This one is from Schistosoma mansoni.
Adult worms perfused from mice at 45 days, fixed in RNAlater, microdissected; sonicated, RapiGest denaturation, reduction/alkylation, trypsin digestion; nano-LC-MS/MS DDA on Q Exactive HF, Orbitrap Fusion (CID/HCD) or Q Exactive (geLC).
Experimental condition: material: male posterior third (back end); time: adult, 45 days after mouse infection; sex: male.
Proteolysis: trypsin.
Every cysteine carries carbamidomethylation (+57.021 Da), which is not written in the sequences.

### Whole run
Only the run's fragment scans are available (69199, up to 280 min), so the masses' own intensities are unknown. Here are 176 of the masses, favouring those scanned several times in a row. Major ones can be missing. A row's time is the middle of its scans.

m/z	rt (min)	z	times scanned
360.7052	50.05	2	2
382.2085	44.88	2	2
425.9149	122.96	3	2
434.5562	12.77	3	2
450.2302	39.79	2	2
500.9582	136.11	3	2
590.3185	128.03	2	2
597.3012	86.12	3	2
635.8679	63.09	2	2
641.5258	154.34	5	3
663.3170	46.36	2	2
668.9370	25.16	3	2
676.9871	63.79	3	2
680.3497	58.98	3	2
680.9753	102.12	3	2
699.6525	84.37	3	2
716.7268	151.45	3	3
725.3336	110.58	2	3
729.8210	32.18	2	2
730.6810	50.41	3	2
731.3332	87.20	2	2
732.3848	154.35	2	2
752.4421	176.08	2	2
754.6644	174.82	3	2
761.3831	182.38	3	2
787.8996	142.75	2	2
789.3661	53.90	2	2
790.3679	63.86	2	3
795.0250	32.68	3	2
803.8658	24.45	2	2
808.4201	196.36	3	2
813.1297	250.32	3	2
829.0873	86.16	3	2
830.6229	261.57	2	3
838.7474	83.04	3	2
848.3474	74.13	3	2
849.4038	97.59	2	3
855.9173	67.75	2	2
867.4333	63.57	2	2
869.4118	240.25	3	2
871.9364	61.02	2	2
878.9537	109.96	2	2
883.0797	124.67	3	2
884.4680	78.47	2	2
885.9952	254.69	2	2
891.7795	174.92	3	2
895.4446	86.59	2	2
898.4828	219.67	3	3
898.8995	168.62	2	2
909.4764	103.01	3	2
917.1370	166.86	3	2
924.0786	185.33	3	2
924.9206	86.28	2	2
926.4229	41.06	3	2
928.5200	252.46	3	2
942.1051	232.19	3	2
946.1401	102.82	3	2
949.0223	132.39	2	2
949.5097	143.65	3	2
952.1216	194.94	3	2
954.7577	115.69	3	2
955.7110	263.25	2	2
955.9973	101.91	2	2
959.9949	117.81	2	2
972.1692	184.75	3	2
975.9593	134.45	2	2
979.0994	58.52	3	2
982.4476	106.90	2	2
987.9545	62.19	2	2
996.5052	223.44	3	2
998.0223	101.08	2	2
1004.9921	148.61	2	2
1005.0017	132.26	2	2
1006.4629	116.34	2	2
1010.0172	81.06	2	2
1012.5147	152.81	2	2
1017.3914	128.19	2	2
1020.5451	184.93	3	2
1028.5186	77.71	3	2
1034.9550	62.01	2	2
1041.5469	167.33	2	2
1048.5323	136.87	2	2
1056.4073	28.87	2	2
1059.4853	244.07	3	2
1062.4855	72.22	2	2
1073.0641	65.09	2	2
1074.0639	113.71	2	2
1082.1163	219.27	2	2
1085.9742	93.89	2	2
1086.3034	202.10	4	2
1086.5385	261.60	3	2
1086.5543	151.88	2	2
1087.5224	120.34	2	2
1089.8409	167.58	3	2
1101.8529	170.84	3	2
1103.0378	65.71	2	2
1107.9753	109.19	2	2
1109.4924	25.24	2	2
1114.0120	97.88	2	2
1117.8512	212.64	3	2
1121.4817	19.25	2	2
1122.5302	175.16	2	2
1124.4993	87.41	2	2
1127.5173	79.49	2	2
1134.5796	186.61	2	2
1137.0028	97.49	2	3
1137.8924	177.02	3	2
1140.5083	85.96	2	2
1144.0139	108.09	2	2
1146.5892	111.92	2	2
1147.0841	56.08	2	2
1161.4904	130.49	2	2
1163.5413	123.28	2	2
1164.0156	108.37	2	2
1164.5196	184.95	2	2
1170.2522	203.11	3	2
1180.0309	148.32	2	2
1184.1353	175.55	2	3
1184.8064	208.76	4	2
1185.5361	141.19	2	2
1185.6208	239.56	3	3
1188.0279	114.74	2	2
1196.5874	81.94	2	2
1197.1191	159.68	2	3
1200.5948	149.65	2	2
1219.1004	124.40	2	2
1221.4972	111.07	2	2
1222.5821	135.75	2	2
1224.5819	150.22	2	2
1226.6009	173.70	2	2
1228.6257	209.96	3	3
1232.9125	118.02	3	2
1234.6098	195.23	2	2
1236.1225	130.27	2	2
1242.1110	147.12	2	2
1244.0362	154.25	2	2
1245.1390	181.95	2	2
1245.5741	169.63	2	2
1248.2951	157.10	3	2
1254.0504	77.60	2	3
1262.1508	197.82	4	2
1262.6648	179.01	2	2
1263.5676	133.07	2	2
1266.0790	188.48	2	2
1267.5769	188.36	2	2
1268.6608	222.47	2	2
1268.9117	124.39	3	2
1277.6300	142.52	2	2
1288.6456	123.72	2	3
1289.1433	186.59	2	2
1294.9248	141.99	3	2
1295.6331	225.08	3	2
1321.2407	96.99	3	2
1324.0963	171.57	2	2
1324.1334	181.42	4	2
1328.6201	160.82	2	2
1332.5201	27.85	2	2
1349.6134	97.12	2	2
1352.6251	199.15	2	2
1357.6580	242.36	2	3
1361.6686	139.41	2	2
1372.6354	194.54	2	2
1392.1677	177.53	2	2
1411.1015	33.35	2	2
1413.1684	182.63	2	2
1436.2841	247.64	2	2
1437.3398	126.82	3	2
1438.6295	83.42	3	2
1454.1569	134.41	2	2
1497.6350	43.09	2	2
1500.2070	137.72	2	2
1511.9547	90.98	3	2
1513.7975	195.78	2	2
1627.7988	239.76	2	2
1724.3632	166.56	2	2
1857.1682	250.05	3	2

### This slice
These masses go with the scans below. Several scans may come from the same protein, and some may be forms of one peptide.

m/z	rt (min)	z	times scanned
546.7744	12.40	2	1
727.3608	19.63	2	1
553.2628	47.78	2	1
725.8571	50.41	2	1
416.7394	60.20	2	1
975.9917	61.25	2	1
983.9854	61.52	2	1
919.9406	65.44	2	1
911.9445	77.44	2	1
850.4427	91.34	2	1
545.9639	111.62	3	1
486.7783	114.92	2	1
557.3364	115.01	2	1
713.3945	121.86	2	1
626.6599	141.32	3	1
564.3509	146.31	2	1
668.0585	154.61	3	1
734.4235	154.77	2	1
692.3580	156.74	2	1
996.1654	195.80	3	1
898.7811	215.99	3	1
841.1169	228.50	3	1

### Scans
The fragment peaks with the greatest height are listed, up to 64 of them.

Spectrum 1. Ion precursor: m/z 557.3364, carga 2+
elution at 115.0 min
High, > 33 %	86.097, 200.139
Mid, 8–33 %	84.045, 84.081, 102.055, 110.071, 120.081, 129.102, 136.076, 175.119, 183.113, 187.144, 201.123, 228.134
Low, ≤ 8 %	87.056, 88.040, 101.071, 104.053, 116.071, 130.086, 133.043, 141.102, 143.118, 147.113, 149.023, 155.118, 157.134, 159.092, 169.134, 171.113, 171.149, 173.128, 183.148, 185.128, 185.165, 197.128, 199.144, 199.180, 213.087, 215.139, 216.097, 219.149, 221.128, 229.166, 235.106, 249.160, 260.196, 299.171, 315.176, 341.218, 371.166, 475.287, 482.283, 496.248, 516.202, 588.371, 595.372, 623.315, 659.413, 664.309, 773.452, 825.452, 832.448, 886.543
Peak assignments: Q-NH3 immonium at 84.05, K-NH3 immonium at 84.08, L/I immonium at 86.10, a1+ at 87.06, Q immonium at 101.07, y1-H2O+ at 129.10, y1-NH3+ at 130.09, y1+ at 147.11, a2+ at 200.14, b2+ at 228.13, y2+ at 260.20, internal INA at 299.17, b3+ at 341.22, y4+ at 475.29, y5+ at 588.37, y6+ at 659.41, y7+ at 773.45, y8+ at 886.54
Best candidate: NIINALSQLK [99%]
Protein: Saposin containing protein (G4LVS4)

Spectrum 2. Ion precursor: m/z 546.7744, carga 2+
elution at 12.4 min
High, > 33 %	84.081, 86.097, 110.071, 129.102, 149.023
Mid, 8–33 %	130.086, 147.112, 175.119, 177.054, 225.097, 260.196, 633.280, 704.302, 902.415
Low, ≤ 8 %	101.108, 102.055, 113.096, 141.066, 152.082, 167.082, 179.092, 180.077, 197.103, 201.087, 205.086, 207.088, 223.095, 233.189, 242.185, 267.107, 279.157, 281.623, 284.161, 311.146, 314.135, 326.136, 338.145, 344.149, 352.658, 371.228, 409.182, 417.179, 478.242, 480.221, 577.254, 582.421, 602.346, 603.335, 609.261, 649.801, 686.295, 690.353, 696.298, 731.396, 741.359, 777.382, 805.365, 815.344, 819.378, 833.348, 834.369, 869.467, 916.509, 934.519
Peak assignments: K-NH3 immonium at 84.08, L/I immonium at 86.10, K immonium at 101.11, E immonium at 102.06, H immonium at 110.07, y1-H2O+ at 129.10, y1-NH3+ at 130.09, y1+ at 147.11, a2+ at 197.10, internal EA at 201.09, b2-H2O+ at 207.09, b2+ at 225.10, y2-H2O+ at 242.19, y2+ at 260.20, internal HE at 267.11, b5++ at 281.62, internal HEA at 338.15, b3-H2O+ at 344.15, b7++ at 352.66, y3-H2O+ at 371.23, internal HEAA at 409.18, b8++ at 417.18, y9++ at 478.24, y6+ at 602.35, b6+ at 633.28, b7-H2O+ at 686.30, b7+ at 704.30, y7+ at 731.40, b8-H2O+ at 815.34, b8+ at 833.35
Best candidate: HSHEAAAEIK [99%]
Protein: Adenylosuccinate lyase (ASL, G4VQX9)

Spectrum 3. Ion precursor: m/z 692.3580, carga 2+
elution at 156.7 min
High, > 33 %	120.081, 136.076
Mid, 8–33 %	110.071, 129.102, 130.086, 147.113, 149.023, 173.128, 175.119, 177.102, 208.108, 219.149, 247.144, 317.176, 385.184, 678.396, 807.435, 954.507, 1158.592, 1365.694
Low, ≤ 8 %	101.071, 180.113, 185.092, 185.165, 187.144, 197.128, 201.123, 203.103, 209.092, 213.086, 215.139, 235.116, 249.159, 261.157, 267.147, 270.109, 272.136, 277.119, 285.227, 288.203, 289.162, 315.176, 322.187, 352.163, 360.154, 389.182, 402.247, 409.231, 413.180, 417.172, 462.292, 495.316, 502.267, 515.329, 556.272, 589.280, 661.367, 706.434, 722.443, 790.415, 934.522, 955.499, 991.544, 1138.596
Peak assignments: a1+ at 101.07, F immonium at 120.08, Y immonium at 136.08, y1+ at 175.12, b2-H2O+ at 208.11, b2-NH3+ at 209.09, y2-NH3+ at 272.14, internal FE at 277.12, y2+ at 289.16, internal GFF at 352.16, y3+ at 402.25, b4-NH3+ at 413.18, y4+ at 515.33, y5-NH3+ at 661.37, y5+ at 678.40, y6-NH3+ at 790.42, y6+ at 807.44, y7+ at 954.51, y9+ at 1158.59
Best candidate: QPGFFEYLLNR [99%]
Protein: 26S proteasome non-ATPase regulatory subunit 5 (A0A3Q0KKZ0)
Further peaks fit a co-eluting peptide: VFFGPDFITITK [z=2] - y1+ at 147.11, b2+ at 247.14, y4+ at 462.29, y6+ at 722.44, y8+ at 934.52, y9+ at 991.54

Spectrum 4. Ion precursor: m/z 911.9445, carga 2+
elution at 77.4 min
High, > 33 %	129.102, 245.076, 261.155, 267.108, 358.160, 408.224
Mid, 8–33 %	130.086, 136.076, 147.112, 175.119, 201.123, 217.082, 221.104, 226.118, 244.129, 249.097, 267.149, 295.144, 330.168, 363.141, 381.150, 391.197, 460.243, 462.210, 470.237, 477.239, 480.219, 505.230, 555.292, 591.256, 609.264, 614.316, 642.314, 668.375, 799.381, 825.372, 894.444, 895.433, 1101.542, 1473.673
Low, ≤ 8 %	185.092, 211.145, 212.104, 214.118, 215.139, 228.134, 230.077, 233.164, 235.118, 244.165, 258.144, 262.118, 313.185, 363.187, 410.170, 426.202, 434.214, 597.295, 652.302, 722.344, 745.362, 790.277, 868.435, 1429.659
Peak assignments: y1-H2O+ at 129.10, y1-NH3+ at 130.09, Y immonium at 136.08, y1+ at 147.11, y2-H2O+ at 244.13, b2-H2O+ at 249.10, b2+ at 267.11, b3-H2O+ at 363.14, y3+ at 363.19, b3+ at 381.15, y4+ at 460.24, b4-H2O+ at 462.21, b4+ at 480.22, b5-H2O+ at 591.26, y5+ at 597.30, b5+ at 609.26, b6+ at 722.34, y9+ at 1101.54
Best candidate: EHNVELPIMYHPTDK [99%]
Protein: Glutathione S-transferase 3, mitochondrial (A0A5K4FCX1)

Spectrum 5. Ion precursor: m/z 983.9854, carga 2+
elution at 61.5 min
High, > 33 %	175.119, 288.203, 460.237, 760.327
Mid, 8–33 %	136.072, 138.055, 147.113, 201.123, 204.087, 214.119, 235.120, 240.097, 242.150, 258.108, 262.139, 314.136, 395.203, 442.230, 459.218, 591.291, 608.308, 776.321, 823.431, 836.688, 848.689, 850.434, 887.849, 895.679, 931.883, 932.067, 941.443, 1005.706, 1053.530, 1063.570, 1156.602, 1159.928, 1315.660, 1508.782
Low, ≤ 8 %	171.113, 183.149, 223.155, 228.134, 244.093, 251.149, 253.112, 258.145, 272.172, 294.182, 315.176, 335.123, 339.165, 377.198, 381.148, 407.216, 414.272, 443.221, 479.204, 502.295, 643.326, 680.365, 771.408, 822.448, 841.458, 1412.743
Peak assignments: y1+ at 147.11, b2+ at 258.15, y2+ at 262.14, b3+ at 395.20, y4-H2O+ at 442.23, y4+ at 460.24, b5-NH3+ at 591.29, b5+ at 608.31, a7+ at 822.45, b7+ at 850.43, y9-CH4SO+ at 1053.53
Best candidate: KEHNVELPIM[Oxidation]YHPTDK [90%]
Protein: Glutathione S-transferase 3, mitochondrial (A0A5K4FCX1)

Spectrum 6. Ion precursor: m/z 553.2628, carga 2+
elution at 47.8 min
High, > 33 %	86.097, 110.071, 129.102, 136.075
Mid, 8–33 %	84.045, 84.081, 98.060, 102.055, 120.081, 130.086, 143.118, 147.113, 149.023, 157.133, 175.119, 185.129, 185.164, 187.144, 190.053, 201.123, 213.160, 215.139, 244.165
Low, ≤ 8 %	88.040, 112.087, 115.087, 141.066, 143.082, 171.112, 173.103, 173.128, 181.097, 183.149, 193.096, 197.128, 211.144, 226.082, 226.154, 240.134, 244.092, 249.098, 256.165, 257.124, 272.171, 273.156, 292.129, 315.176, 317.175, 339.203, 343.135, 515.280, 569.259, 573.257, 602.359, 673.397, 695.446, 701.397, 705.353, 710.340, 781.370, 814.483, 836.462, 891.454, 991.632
Peak assignments: E-H2O immonium at 84.05, K-NH3 immonium at 84.08, L/I immonium at 86.10, E immonium at 102.06, y1-H2O+ at 129.10, y1-NH3+ at 130.09, y1+ at 147.11, b1+ at 190.05, y2-H2O+ at 226.15, y2+ at 244.17, y6+ at 602.36, y7+ at 673.40
Best candidate: [Acetyl]-M[Oxidation]NEATGSLPK [99%]
Protein: Adenine phosphoribosyltransferase (G4VQJ3)

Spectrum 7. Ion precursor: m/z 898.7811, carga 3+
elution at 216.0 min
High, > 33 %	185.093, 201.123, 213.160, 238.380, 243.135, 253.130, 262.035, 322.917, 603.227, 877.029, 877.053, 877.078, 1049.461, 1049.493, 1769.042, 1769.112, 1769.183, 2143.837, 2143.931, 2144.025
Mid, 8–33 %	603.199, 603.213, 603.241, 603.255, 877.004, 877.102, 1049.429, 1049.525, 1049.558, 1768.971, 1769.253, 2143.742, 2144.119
Peak assignments: -
Best candidate: unidentified

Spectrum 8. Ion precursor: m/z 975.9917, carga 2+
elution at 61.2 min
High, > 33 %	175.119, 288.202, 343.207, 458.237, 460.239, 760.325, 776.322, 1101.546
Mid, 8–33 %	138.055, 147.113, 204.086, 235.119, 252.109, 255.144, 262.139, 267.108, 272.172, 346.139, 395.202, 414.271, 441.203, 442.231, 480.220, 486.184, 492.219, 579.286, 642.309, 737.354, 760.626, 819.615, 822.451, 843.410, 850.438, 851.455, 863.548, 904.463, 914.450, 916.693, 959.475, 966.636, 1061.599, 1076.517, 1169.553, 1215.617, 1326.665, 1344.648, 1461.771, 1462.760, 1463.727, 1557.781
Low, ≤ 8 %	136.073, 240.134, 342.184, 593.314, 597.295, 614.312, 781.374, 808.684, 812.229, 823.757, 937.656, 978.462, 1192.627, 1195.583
Compared with scan 5, this peptide measures about 15.99 Da lighter. Shared peaks include scan 5's b3+, b7+, y1+, y2+ and y4+.
Peak assignments: Y immonium at 136.07, y1+ at 147.11, b2-H2O+ at 240.13, y2+ at 262.14, internal PIM at 342.18, b3+ at 395.20, y4-H2O+ at 442.23, y4+ at 460.24, internal EHNV at 480.22, b4-NH3+ at 492.22, y5-H2O+ at 579.29, y5+ at 597.30, internal PIMYH at 642.31, b6+ at 737.35, b7+ at 850.44, y9+ at 1101.55
Best candidate: KEHNVELPIMYHPTDK [90%]
Protein: Glutathione S-transferase 3, mitochondrial (A0A5K4FCX1)

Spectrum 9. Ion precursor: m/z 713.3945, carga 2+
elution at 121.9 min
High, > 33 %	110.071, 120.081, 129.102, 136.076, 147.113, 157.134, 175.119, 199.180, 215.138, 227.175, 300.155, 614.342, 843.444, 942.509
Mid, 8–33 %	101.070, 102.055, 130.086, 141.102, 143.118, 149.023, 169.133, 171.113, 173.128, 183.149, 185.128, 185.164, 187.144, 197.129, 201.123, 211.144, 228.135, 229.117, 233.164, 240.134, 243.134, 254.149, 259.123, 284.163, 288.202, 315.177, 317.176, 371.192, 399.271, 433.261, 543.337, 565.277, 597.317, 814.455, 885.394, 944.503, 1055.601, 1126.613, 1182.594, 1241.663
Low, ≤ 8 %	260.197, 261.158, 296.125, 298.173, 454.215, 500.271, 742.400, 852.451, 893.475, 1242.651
Peak assignments: Q immonium at 101.07, a2+ at 157.13, y1+ at 175.12, b2+ at 185.13, b3+ at 300.16, b4+ at 371.19, y5-NH3+ at 597.32, y5+ at 614.34, y6+ at 742.40, y7+ at 843.44, y8+ at 942.51, y9+ at 1055.60, y11+ at 1241.66
Best candidate: AIDAIVTQPWGVR [99%]
Protein: 26S proteasome non-ATPase regulatory subunit 5 (A0A3Q0KKZ0)

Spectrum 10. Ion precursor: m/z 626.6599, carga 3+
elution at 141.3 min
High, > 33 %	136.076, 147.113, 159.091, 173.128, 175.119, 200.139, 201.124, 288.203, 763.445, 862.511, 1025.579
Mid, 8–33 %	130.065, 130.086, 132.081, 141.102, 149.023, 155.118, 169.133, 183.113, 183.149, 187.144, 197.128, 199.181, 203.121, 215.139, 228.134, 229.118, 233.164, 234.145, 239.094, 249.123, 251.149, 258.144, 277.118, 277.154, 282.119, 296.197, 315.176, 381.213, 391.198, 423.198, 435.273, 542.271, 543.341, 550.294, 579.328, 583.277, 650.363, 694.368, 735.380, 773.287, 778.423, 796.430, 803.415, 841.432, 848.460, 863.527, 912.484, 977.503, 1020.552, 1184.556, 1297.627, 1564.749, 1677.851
Peak assignments: y1-NH3+ at 130.09, y1+ at 147.11, W immonium at 159.09, a2+ at 173.13, b2-H2O+ at 183.11, b2+ at 201.12, y2+ at 234.15, b3-H2O+ at 296.20, y3+ at 381.21, y5+ at 583.28, y12+ at 1564.75, y13+ at 1677.85
Best candidate: VTLWDRPWLQSDFSK [90%]
Protein: DIF_6 (B8Y6H4)

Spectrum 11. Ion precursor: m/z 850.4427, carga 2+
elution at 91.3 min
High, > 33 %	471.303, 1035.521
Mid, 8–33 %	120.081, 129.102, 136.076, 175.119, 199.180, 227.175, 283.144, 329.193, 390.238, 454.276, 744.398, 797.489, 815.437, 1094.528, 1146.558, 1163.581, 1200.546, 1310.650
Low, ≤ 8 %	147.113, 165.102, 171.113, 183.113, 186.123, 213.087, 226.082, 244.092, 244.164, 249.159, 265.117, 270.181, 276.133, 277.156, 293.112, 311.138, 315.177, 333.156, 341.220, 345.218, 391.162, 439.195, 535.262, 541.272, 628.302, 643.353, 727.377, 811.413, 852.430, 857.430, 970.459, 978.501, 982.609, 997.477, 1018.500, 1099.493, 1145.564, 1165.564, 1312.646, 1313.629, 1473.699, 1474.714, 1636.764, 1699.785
Peak assignments: F immonium at 120.08, Y immonium at 136.08, y1+ at 175.12, a2+ at 199.18, internal DP at 213.09, b2+ at 227.18, internal LY-CO at 249.16, internal FQ at 276.13, internal LY at 277.16, internal YF-CO at 283.14, internal YF at 311.14, internal FQG at 333.16, b3+ at 390.24, internal YFQ at 439.20, y4-NH3+ at 454.28, y4+ at 471.30, y6+ at 643.35, y7-NH3+ at 727.38, y7+ at 744.40, y8+ at 815.44, y9+ at 978.50, y10-NH3+ at 1018.50, y10+ at 1035.52, y11-H2O+ at 1145.56, y11-NH3+ at 1146.56, y11+ at 1163.58, y12+ at 1310.65, y13+ at 1473.70
Best candidate: LLYFQGYATGDPAKR [99%]
Protein: Glutathione S-transferase 3, mitochondrial (A0A5K4FCX1)

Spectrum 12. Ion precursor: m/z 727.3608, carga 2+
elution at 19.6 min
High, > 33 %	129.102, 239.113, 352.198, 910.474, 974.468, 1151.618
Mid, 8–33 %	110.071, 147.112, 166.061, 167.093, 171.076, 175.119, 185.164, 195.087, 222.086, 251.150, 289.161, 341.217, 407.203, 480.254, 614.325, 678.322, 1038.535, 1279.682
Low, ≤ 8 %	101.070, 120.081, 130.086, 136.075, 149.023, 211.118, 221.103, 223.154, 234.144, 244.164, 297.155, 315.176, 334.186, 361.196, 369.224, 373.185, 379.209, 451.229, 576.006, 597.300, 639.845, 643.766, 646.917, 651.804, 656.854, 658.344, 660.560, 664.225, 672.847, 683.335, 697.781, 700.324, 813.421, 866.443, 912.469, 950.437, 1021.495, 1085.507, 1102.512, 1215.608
Peak assignments: Q immonium at 101.07, H immonium at 110.07, y1+ at 175.12, a2+ at 211.12, b2-H2O+ at 221.10, b2+ at 239.11, internal QPA at 297.16, y3-CH4SO+ at 315.18, b3-H2O+ at 334.19, b3+ at 352.20, internal HLQ at 379.21, b4+ at 480.25, y6-CH4SO+ at 614.33, y6+ at 678.32, y8-CH4SO+ at 813.42, y9-CH4SO+ at 910.47, y9+ at 974.47, y10-CH4SO+ at 1038.54, y10-NH3+ at 1085.51, y11-CH4SO+ at 1151.62, y11+ at 1215.61
Best candidate: THLQPAQPTTM[Oxidation]GR [90%]
Protein: Adenylosuccinate lyase (ASL, G4VQX9)

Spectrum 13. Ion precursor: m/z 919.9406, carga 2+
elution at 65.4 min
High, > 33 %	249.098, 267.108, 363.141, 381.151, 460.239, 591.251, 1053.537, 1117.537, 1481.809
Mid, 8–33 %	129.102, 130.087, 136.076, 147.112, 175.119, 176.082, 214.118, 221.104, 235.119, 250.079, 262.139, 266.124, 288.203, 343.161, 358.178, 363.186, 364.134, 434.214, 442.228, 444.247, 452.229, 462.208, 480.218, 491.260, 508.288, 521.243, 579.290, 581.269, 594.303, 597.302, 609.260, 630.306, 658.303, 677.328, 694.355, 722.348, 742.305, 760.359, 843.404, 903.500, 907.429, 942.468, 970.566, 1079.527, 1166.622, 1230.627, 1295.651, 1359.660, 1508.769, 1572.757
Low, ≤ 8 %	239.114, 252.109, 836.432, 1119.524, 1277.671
Compared with scan 4, the neutral mass is about 15.99 Da heavier. The peaks in common include that scan's b3+, b4+, b5+, b6+, y1+, y3+, y4+ and y5+. Shifted by that mass: scan 4's y9+ to 1117.54.
Peak assignments: y1-H2O+ at 129.10, y1-NH3+ at 130.09, Y immonium at 136.08, y1+ at 147.11, internal NV at 214.12, internal HP at 235.12, a2+ at 239.11, b2-H2O+ at 249.10, internal HN at 252.11, y2+ at 262.14, b2+ at 267.11, internal NVE at 343.16, internal PIM[Oxidation] at 358.18, b3-H2O+ at 363.14, y3+ at 363.19, b3+ at 381.15, y4-H2O+ at 442.23, y4+ at 460.24, b4-H2O+ at 462.21, b4+ at 480.22, internal PIM[Oxidation]Y at 521.24, y5-H2O+ at 579.29, a5+ at 581.27, b5-H2O+ at 591.25, y5+ at 597.30, b5+ at 609.26, internal PIM[Oxidation]YH at 658.30, a6+ at 694.36, b6+ at 722.35, y6+ at 760.36, y7-CH4SO+ at 843.40, y9-CH4SO+ at 1053.54, b9+ at 1079.53, y9+ at 1117.54, y10-CH4SO+ at 1166.62, y10+ at 1230.63, y11+ at 1359.66, y13-CH4SO+ at 1508.77, y13+ at 1572.76
Best candidate: EHNVELPIM[Oxidation]YHPTDK [99%]
Protein: Glutathione S-transferase 3, mitochondrial (A0A5K4FCX1)

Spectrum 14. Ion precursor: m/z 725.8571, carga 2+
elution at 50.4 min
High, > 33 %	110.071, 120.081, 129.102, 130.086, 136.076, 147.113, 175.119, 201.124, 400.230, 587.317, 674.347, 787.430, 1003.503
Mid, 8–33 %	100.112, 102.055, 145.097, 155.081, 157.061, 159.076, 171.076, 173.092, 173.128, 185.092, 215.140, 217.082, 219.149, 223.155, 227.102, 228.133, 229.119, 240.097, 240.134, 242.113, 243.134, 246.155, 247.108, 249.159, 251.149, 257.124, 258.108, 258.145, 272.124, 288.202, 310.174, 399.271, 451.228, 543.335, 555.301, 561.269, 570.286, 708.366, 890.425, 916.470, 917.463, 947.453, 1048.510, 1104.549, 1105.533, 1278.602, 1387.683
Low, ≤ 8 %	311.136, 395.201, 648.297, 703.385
Peak assignments: E immonium at 102.06, a2+ at 145.10, b2-H2O+ at 155.08, b2+ at 173.09, b3-H2O+ at 242.11, internal SPS at 272.12, y2+ at 288.20, y5-NH3+ at 570.29, y5+ at 587.32, y6+ at 674.35, y7+ at 787.43, y8+ at 916.47, y9+ at 1003.50, y10+ at 1104.55, y12+ at 1278.60
Best candidate: ATSSTSEISPSDRI [99%]
Protein: Putative ankyrin repeat domain (A0A3Q0KLM3)

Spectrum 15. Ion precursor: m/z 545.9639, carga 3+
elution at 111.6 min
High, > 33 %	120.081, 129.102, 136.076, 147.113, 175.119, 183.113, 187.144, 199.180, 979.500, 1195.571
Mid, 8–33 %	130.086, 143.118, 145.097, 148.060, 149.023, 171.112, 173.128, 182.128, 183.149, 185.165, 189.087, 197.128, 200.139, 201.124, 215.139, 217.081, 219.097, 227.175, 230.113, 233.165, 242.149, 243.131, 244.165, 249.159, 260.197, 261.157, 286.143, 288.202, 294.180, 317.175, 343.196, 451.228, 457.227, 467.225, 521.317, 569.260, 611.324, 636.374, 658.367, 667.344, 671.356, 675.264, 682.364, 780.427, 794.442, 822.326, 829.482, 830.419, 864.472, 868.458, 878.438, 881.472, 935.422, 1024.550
Peak assignments: F immonium at 120.08, y1-H2O+ at 129.10, y1-NH3+ at 130.09, Y immonium at 136.08, y1+ at 147.11, a2+ at 199.18, b2+ at 227.18, y2+ at 261.16, y5+ at 658.37, y8+ at 979.50, y10+ at 1195.57
Best candidate: LLTISETGYHFLNK [99%]
Protein: 26S proteasome non-ATPase regulatory subunit 5 (A0A3Q0KKZ0)

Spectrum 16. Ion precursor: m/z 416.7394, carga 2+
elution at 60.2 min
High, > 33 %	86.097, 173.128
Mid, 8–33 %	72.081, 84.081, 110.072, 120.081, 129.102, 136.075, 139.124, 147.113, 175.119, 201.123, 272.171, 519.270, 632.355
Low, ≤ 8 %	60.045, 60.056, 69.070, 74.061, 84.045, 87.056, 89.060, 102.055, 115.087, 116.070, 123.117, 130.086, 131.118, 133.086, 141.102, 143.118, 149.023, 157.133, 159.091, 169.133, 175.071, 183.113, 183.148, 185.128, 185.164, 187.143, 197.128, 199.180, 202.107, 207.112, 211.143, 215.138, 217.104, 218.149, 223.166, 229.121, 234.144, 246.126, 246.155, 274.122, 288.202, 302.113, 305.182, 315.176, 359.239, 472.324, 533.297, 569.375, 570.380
Peak assignments: a1+ at 60.05, L/I immonium at 86.10, internal LA-CO at 157.13, a2+ at 173.13, y1+ at 175.12, b2-H2O+ at 183.11, internal LA at 185.13, b2+ at 201.12, internal IC-CO at 246.13, y2+ at 246.16, internal IC at 274.12, y3+ at 359.24, y4+ at 519.27, y5+ at 632.36
Best candidate: SLICLAR [90%]
Protein: Adenylosuccinate lyase (ASL, G4VQX9)

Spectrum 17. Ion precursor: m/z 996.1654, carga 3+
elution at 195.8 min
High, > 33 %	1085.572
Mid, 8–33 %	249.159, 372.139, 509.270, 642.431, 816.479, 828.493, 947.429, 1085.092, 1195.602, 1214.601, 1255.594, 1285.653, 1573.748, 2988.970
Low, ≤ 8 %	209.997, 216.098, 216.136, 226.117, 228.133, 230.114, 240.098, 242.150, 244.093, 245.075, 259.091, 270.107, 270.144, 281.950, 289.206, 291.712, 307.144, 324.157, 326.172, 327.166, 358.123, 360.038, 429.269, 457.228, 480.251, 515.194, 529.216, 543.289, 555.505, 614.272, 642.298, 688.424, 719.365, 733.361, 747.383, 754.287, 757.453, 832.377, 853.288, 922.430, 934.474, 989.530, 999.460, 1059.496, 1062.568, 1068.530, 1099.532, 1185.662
Peak assignments: -
Best candidate: no peptide assigned

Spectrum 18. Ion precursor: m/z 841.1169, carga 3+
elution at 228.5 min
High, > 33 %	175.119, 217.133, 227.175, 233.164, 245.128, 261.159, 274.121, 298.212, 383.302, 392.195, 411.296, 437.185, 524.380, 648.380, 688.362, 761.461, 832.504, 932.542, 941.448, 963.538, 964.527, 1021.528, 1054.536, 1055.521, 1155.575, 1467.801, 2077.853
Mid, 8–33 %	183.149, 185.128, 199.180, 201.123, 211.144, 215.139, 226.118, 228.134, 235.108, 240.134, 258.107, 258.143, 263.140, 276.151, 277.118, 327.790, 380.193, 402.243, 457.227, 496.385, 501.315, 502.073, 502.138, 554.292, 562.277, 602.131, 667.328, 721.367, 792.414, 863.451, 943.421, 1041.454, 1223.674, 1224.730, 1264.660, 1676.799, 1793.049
Peak assignments: y1+ at 175.12, internal GGL at 228.13, internal PFF at 392.20, y4+ at 402.24, b4+ at 437.19, y5+ at 501.32, y6+ at 648.38, y7+ at 761.46, y8+ at 832.50, b8+ at 941.45, y9+ at 963.54, b9+ at 1054.54, y11+ at 1223.67, y13+ at 1467.80
Best candidate: GHQNYLEVLPFFLMALFVGGLR [99%]
Protein: Glutathione S-transferase 3, mitochondrial (A0A5K4FCX1)

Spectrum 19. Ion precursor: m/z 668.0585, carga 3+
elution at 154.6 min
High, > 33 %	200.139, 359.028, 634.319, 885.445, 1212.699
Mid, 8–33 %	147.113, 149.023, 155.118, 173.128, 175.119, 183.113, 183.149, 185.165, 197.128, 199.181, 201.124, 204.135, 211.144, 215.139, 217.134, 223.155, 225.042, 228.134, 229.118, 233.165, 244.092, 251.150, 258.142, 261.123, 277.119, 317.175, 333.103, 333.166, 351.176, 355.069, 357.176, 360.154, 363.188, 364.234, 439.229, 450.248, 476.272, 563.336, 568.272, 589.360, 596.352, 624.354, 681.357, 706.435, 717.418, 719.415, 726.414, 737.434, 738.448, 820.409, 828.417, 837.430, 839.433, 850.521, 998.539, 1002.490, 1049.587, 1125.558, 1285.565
Peak assignments: y1+ at 147.11, a2+ at 200.14, b2+ at 228.13, y2-H2O+ at 258.14, internal NVH at 351.18, y3+ at 363.19, internal ILH at 364.23, internal VNVH at 450.25, y4+ at 476.27, y5+ at 589.36, internal PYILH at 624.35, y6+ at 726.41, internal PYILHI at 737.43, y10+ at 1212.70
Best candidate: NLVNVHIPYILHIISEK [90%]
Protein: Saposin containing protein (G4LVS4)

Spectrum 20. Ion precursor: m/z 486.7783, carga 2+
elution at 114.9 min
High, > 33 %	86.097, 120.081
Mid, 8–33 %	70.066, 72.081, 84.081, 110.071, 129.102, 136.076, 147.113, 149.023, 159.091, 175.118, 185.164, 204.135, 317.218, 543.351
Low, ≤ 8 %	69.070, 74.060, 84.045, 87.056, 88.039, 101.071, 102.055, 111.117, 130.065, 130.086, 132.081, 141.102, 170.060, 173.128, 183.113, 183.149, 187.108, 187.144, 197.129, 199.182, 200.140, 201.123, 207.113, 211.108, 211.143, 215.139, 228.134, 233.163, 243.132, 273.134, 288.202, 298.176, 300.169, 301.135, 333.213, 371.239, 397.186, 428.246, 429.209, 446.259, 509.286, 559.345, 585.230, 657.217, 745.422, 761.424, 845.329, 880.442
Peak assignments: E-H2O immonium at 84.05, K-NH3 immonium at 84.08, L/I immonium at 86.10, N immonium at 87.06, E immonium at 102.06, y1-H2O+ at 129.10, y1-NH3+ at 130.09, y1+ at 147.11, W immonium at 159.09, y2-NH3+ at 187.11, a2+ at 200.14, y2+ at 204.14, b2-NH3+ at 211.11, b2+ at 228.13, y3+ at 317.22, b3-NH3+ at 397.19, y4-H2O+ at 428.25, y4+ at 446.26, b4-H2O+ at 509.29, y5+ at 559.35, y6+ at 745.42
Best candidate: LNWLELGK [99%]
Protein: 26S proteasome non-ATPase regulatory subunit 5 (A0A3Q0KKZ0)

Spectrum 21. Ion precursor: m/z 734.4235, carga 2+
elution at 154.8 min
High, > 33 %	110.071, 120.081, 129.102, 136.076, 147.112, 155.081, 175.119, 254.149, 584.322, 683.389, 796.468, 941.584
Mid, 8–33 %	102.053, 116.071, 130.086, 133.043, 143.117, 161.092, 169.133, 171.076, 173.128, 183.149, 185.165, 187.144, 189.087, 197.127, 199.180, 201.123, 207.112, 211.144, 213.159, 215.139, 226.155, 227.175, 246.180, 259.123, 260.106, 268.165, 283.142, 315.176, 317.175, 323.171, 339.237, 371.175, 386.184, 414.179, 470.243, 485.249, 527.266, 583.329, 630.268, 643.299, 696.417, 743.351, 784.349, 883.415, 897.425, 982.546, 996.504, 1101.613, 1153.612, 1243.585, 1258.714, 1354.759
Peak assignments: y1-H2O+ at 129.10, y1-NH3+ at 130.09, C(cam) immonium at 133.04, y1+ at 147.11, a2+ at 183.15, b2+ at 211.14, y2+ at 246.18, b3+ at 268.17, b5+ at 527.27, b8+ at 897.43, y8+ at 941.58, b9+ at 996.50, y9+ at 1101.61, y12+ at 1354.76
Best candidate: IPGVCPLCVLLVK [99%]
Protein: Saposin containing protein (G4LVS4)

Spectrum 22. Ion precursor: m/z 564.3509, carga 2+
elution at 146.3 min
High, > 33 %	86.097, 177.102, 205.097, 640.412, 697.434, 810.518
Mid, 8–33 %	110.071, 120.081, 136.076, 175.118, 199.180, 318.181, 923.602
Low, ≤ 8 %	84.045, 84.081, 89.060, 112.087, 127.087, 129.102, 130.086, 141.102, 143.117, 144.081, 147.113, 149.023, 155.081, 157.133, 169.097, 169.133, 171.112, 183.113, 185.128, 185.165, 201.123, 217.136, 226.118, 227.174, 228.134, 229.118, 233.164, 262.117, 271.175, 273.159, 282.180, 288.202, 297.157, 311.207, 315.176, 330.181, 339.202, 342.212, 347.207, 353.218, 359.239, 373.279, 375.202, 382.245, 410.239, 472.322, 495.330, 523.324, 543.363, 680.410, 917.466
Peak assignments: L/I immonium at 86.10, R-NH3 immonium at 112.09, F immonium at 120.08, internal GP-CO at 127.09, internal PA-CO at 141.10, internal LG-CO at 143.12, internal GP at 155.08, internal AL-CO at 157.13, internal PA at 169.10, internal LG at 171.11, y1+ at 175.12, a2+ at 177.10, internal AL at 185.13, internal LL-CO at 199.18, b2+ at 205.10, internal GPA at 226.12, internal LL at 227.17, y2-NH3+ at 271.18, internal PAL at 282.18, y2+ at 288.20, b3+ at 318.18, internal LGPA at 339.20, y3-NH3+ at 342.21, internal PALA at 353.22, y3+ at 359.24, y4+ at 472.32, y5+ at 543.36, y6+ at 640.41, y7-NH3+ at 680.41, y7+ at 697.43, y8+ at 810.52, y9+ at 923.60
Best candidate: GFLLGPALALR [99%]
Protein: Adenine phosphoribosyltransferase (G4VQJ3)

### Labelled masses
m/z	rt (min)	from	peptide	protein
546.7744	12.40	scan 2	HSHEAAAEIK	ASL
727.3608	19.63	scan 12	THLQPAQPTTM[Oxidation]GR	ASL
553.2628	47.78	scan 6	[Acetyl]-M[Oxidation]NEATGSLPK	Adenine phosphoribosyltransferase (G4VQJ3)
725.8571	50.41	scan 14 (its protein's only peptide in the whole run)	ATSSTSEISPSDRI	Putative ankyrin repeat domain (A0A3Q0KLM3) (rests on one peptide)
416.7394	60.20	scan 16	SLICLAR	ASL
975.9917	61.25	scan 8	KEHNVELPIMYHPTDK	Glutathione S-transferase 3, mitochondrial (A0A5K4FCX1)
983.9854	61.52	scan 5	KEHNVELPIM[Oxidation]YHPTDK	Glutathione S-transferase 3, mitochondrial (A0A5K4FCX1)
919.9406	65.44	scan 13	EHNVELPIM[Oxidation]YHPTDK	Glutathione S-transferase 3, mitochondrial (A0A5K4FCX1)
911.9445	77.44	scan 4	EHNVELPIMYHPTDK	Glutathione S-transferase 3, mitochondrial (A0A5K4FCX1)
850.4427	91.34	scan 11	LLYFQGYATGDPAKR	Glutathione S-transferase 3, mitochondrial (A0A5K4FCX1)
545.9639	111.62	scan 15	LLTISETGYHFLNK	26S proteasome non-ATPase regulatory subunit 5 (A0A3Q0KKZ0)
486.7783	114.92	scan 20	LNWLELGK	26S proteasome non-ATPase regulatory subunit 5 (A0A3Q0KKZ0)
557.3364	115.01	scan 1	NIINALSQLK	Saposin containing protein (G4LVS4)
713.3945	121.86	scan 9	AIDAIVTQPWGVR	26S proteasome non-ATPase regulatory subunit 5 (A0A3Q0KKZ0)
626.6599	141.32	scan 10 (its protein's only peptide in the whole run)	VTLWDRPWLQSDFSK	DIF_6 (B8Y6H4) (rests on one peptide)
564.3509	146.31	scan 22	GFLLGPALALR	Adenine phosphoribosyltransferase (G4VQJ3)
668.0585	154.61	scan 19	NLVNVHIPYILHIISEK	Saposin containing protein (G4LVS4)
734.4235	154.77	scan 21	IPGVCPLCVLLVK	Saposin containing protein (G4LVS4)
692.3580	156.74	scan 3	QPGFFEYLLNR	26S proteasome non-ATPase regulatory subunit 5 (A0A3Q0KKZ0)
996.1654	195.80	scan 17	unknown	-
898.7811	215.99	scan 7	unknown	-
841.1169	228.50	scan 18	GHQNYLEVLPFFLMALFVGGLR	Glutathione S-transferase 3, mitochondrial (A0A5K4FCX1)

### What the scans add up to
- Scans 1, 19 and 21: 3 peptides of Saposin containing protein (G4LVS4). These scans cover residues 92-101, 178-194 and 352-364 of its 927 residues.
- Scans 2, 12 and 16: 3 peptides of Adenylosuccinate lyase (ASL, G4VQX9). These scans cover residues 145-164 and 402-411 of its 480 residues.
- Scans 3, 9, 15 and 20: 4 peptides of 26S proteasome non-ATPase regulatory subunit 5 (A0A3Q0KKZ0). These scans cover residues 226-247, 444-456 and 461-471 of its 544 residues.
- Scans 4, 5, 8, 11, 13 and 18: 4 peptides of Glutathione S-transferase 3, mitochondrial (A0A5K4FCX1). These scans cover residues 48-63, 71-92 and 109-123 of its 161 residues.
- Scans 6 and 22: 2 peptides of Adenine phosphoribosyltransferase (G4VQJ3). These scans cover residues 1-10 and 83-93 of its 196 residues.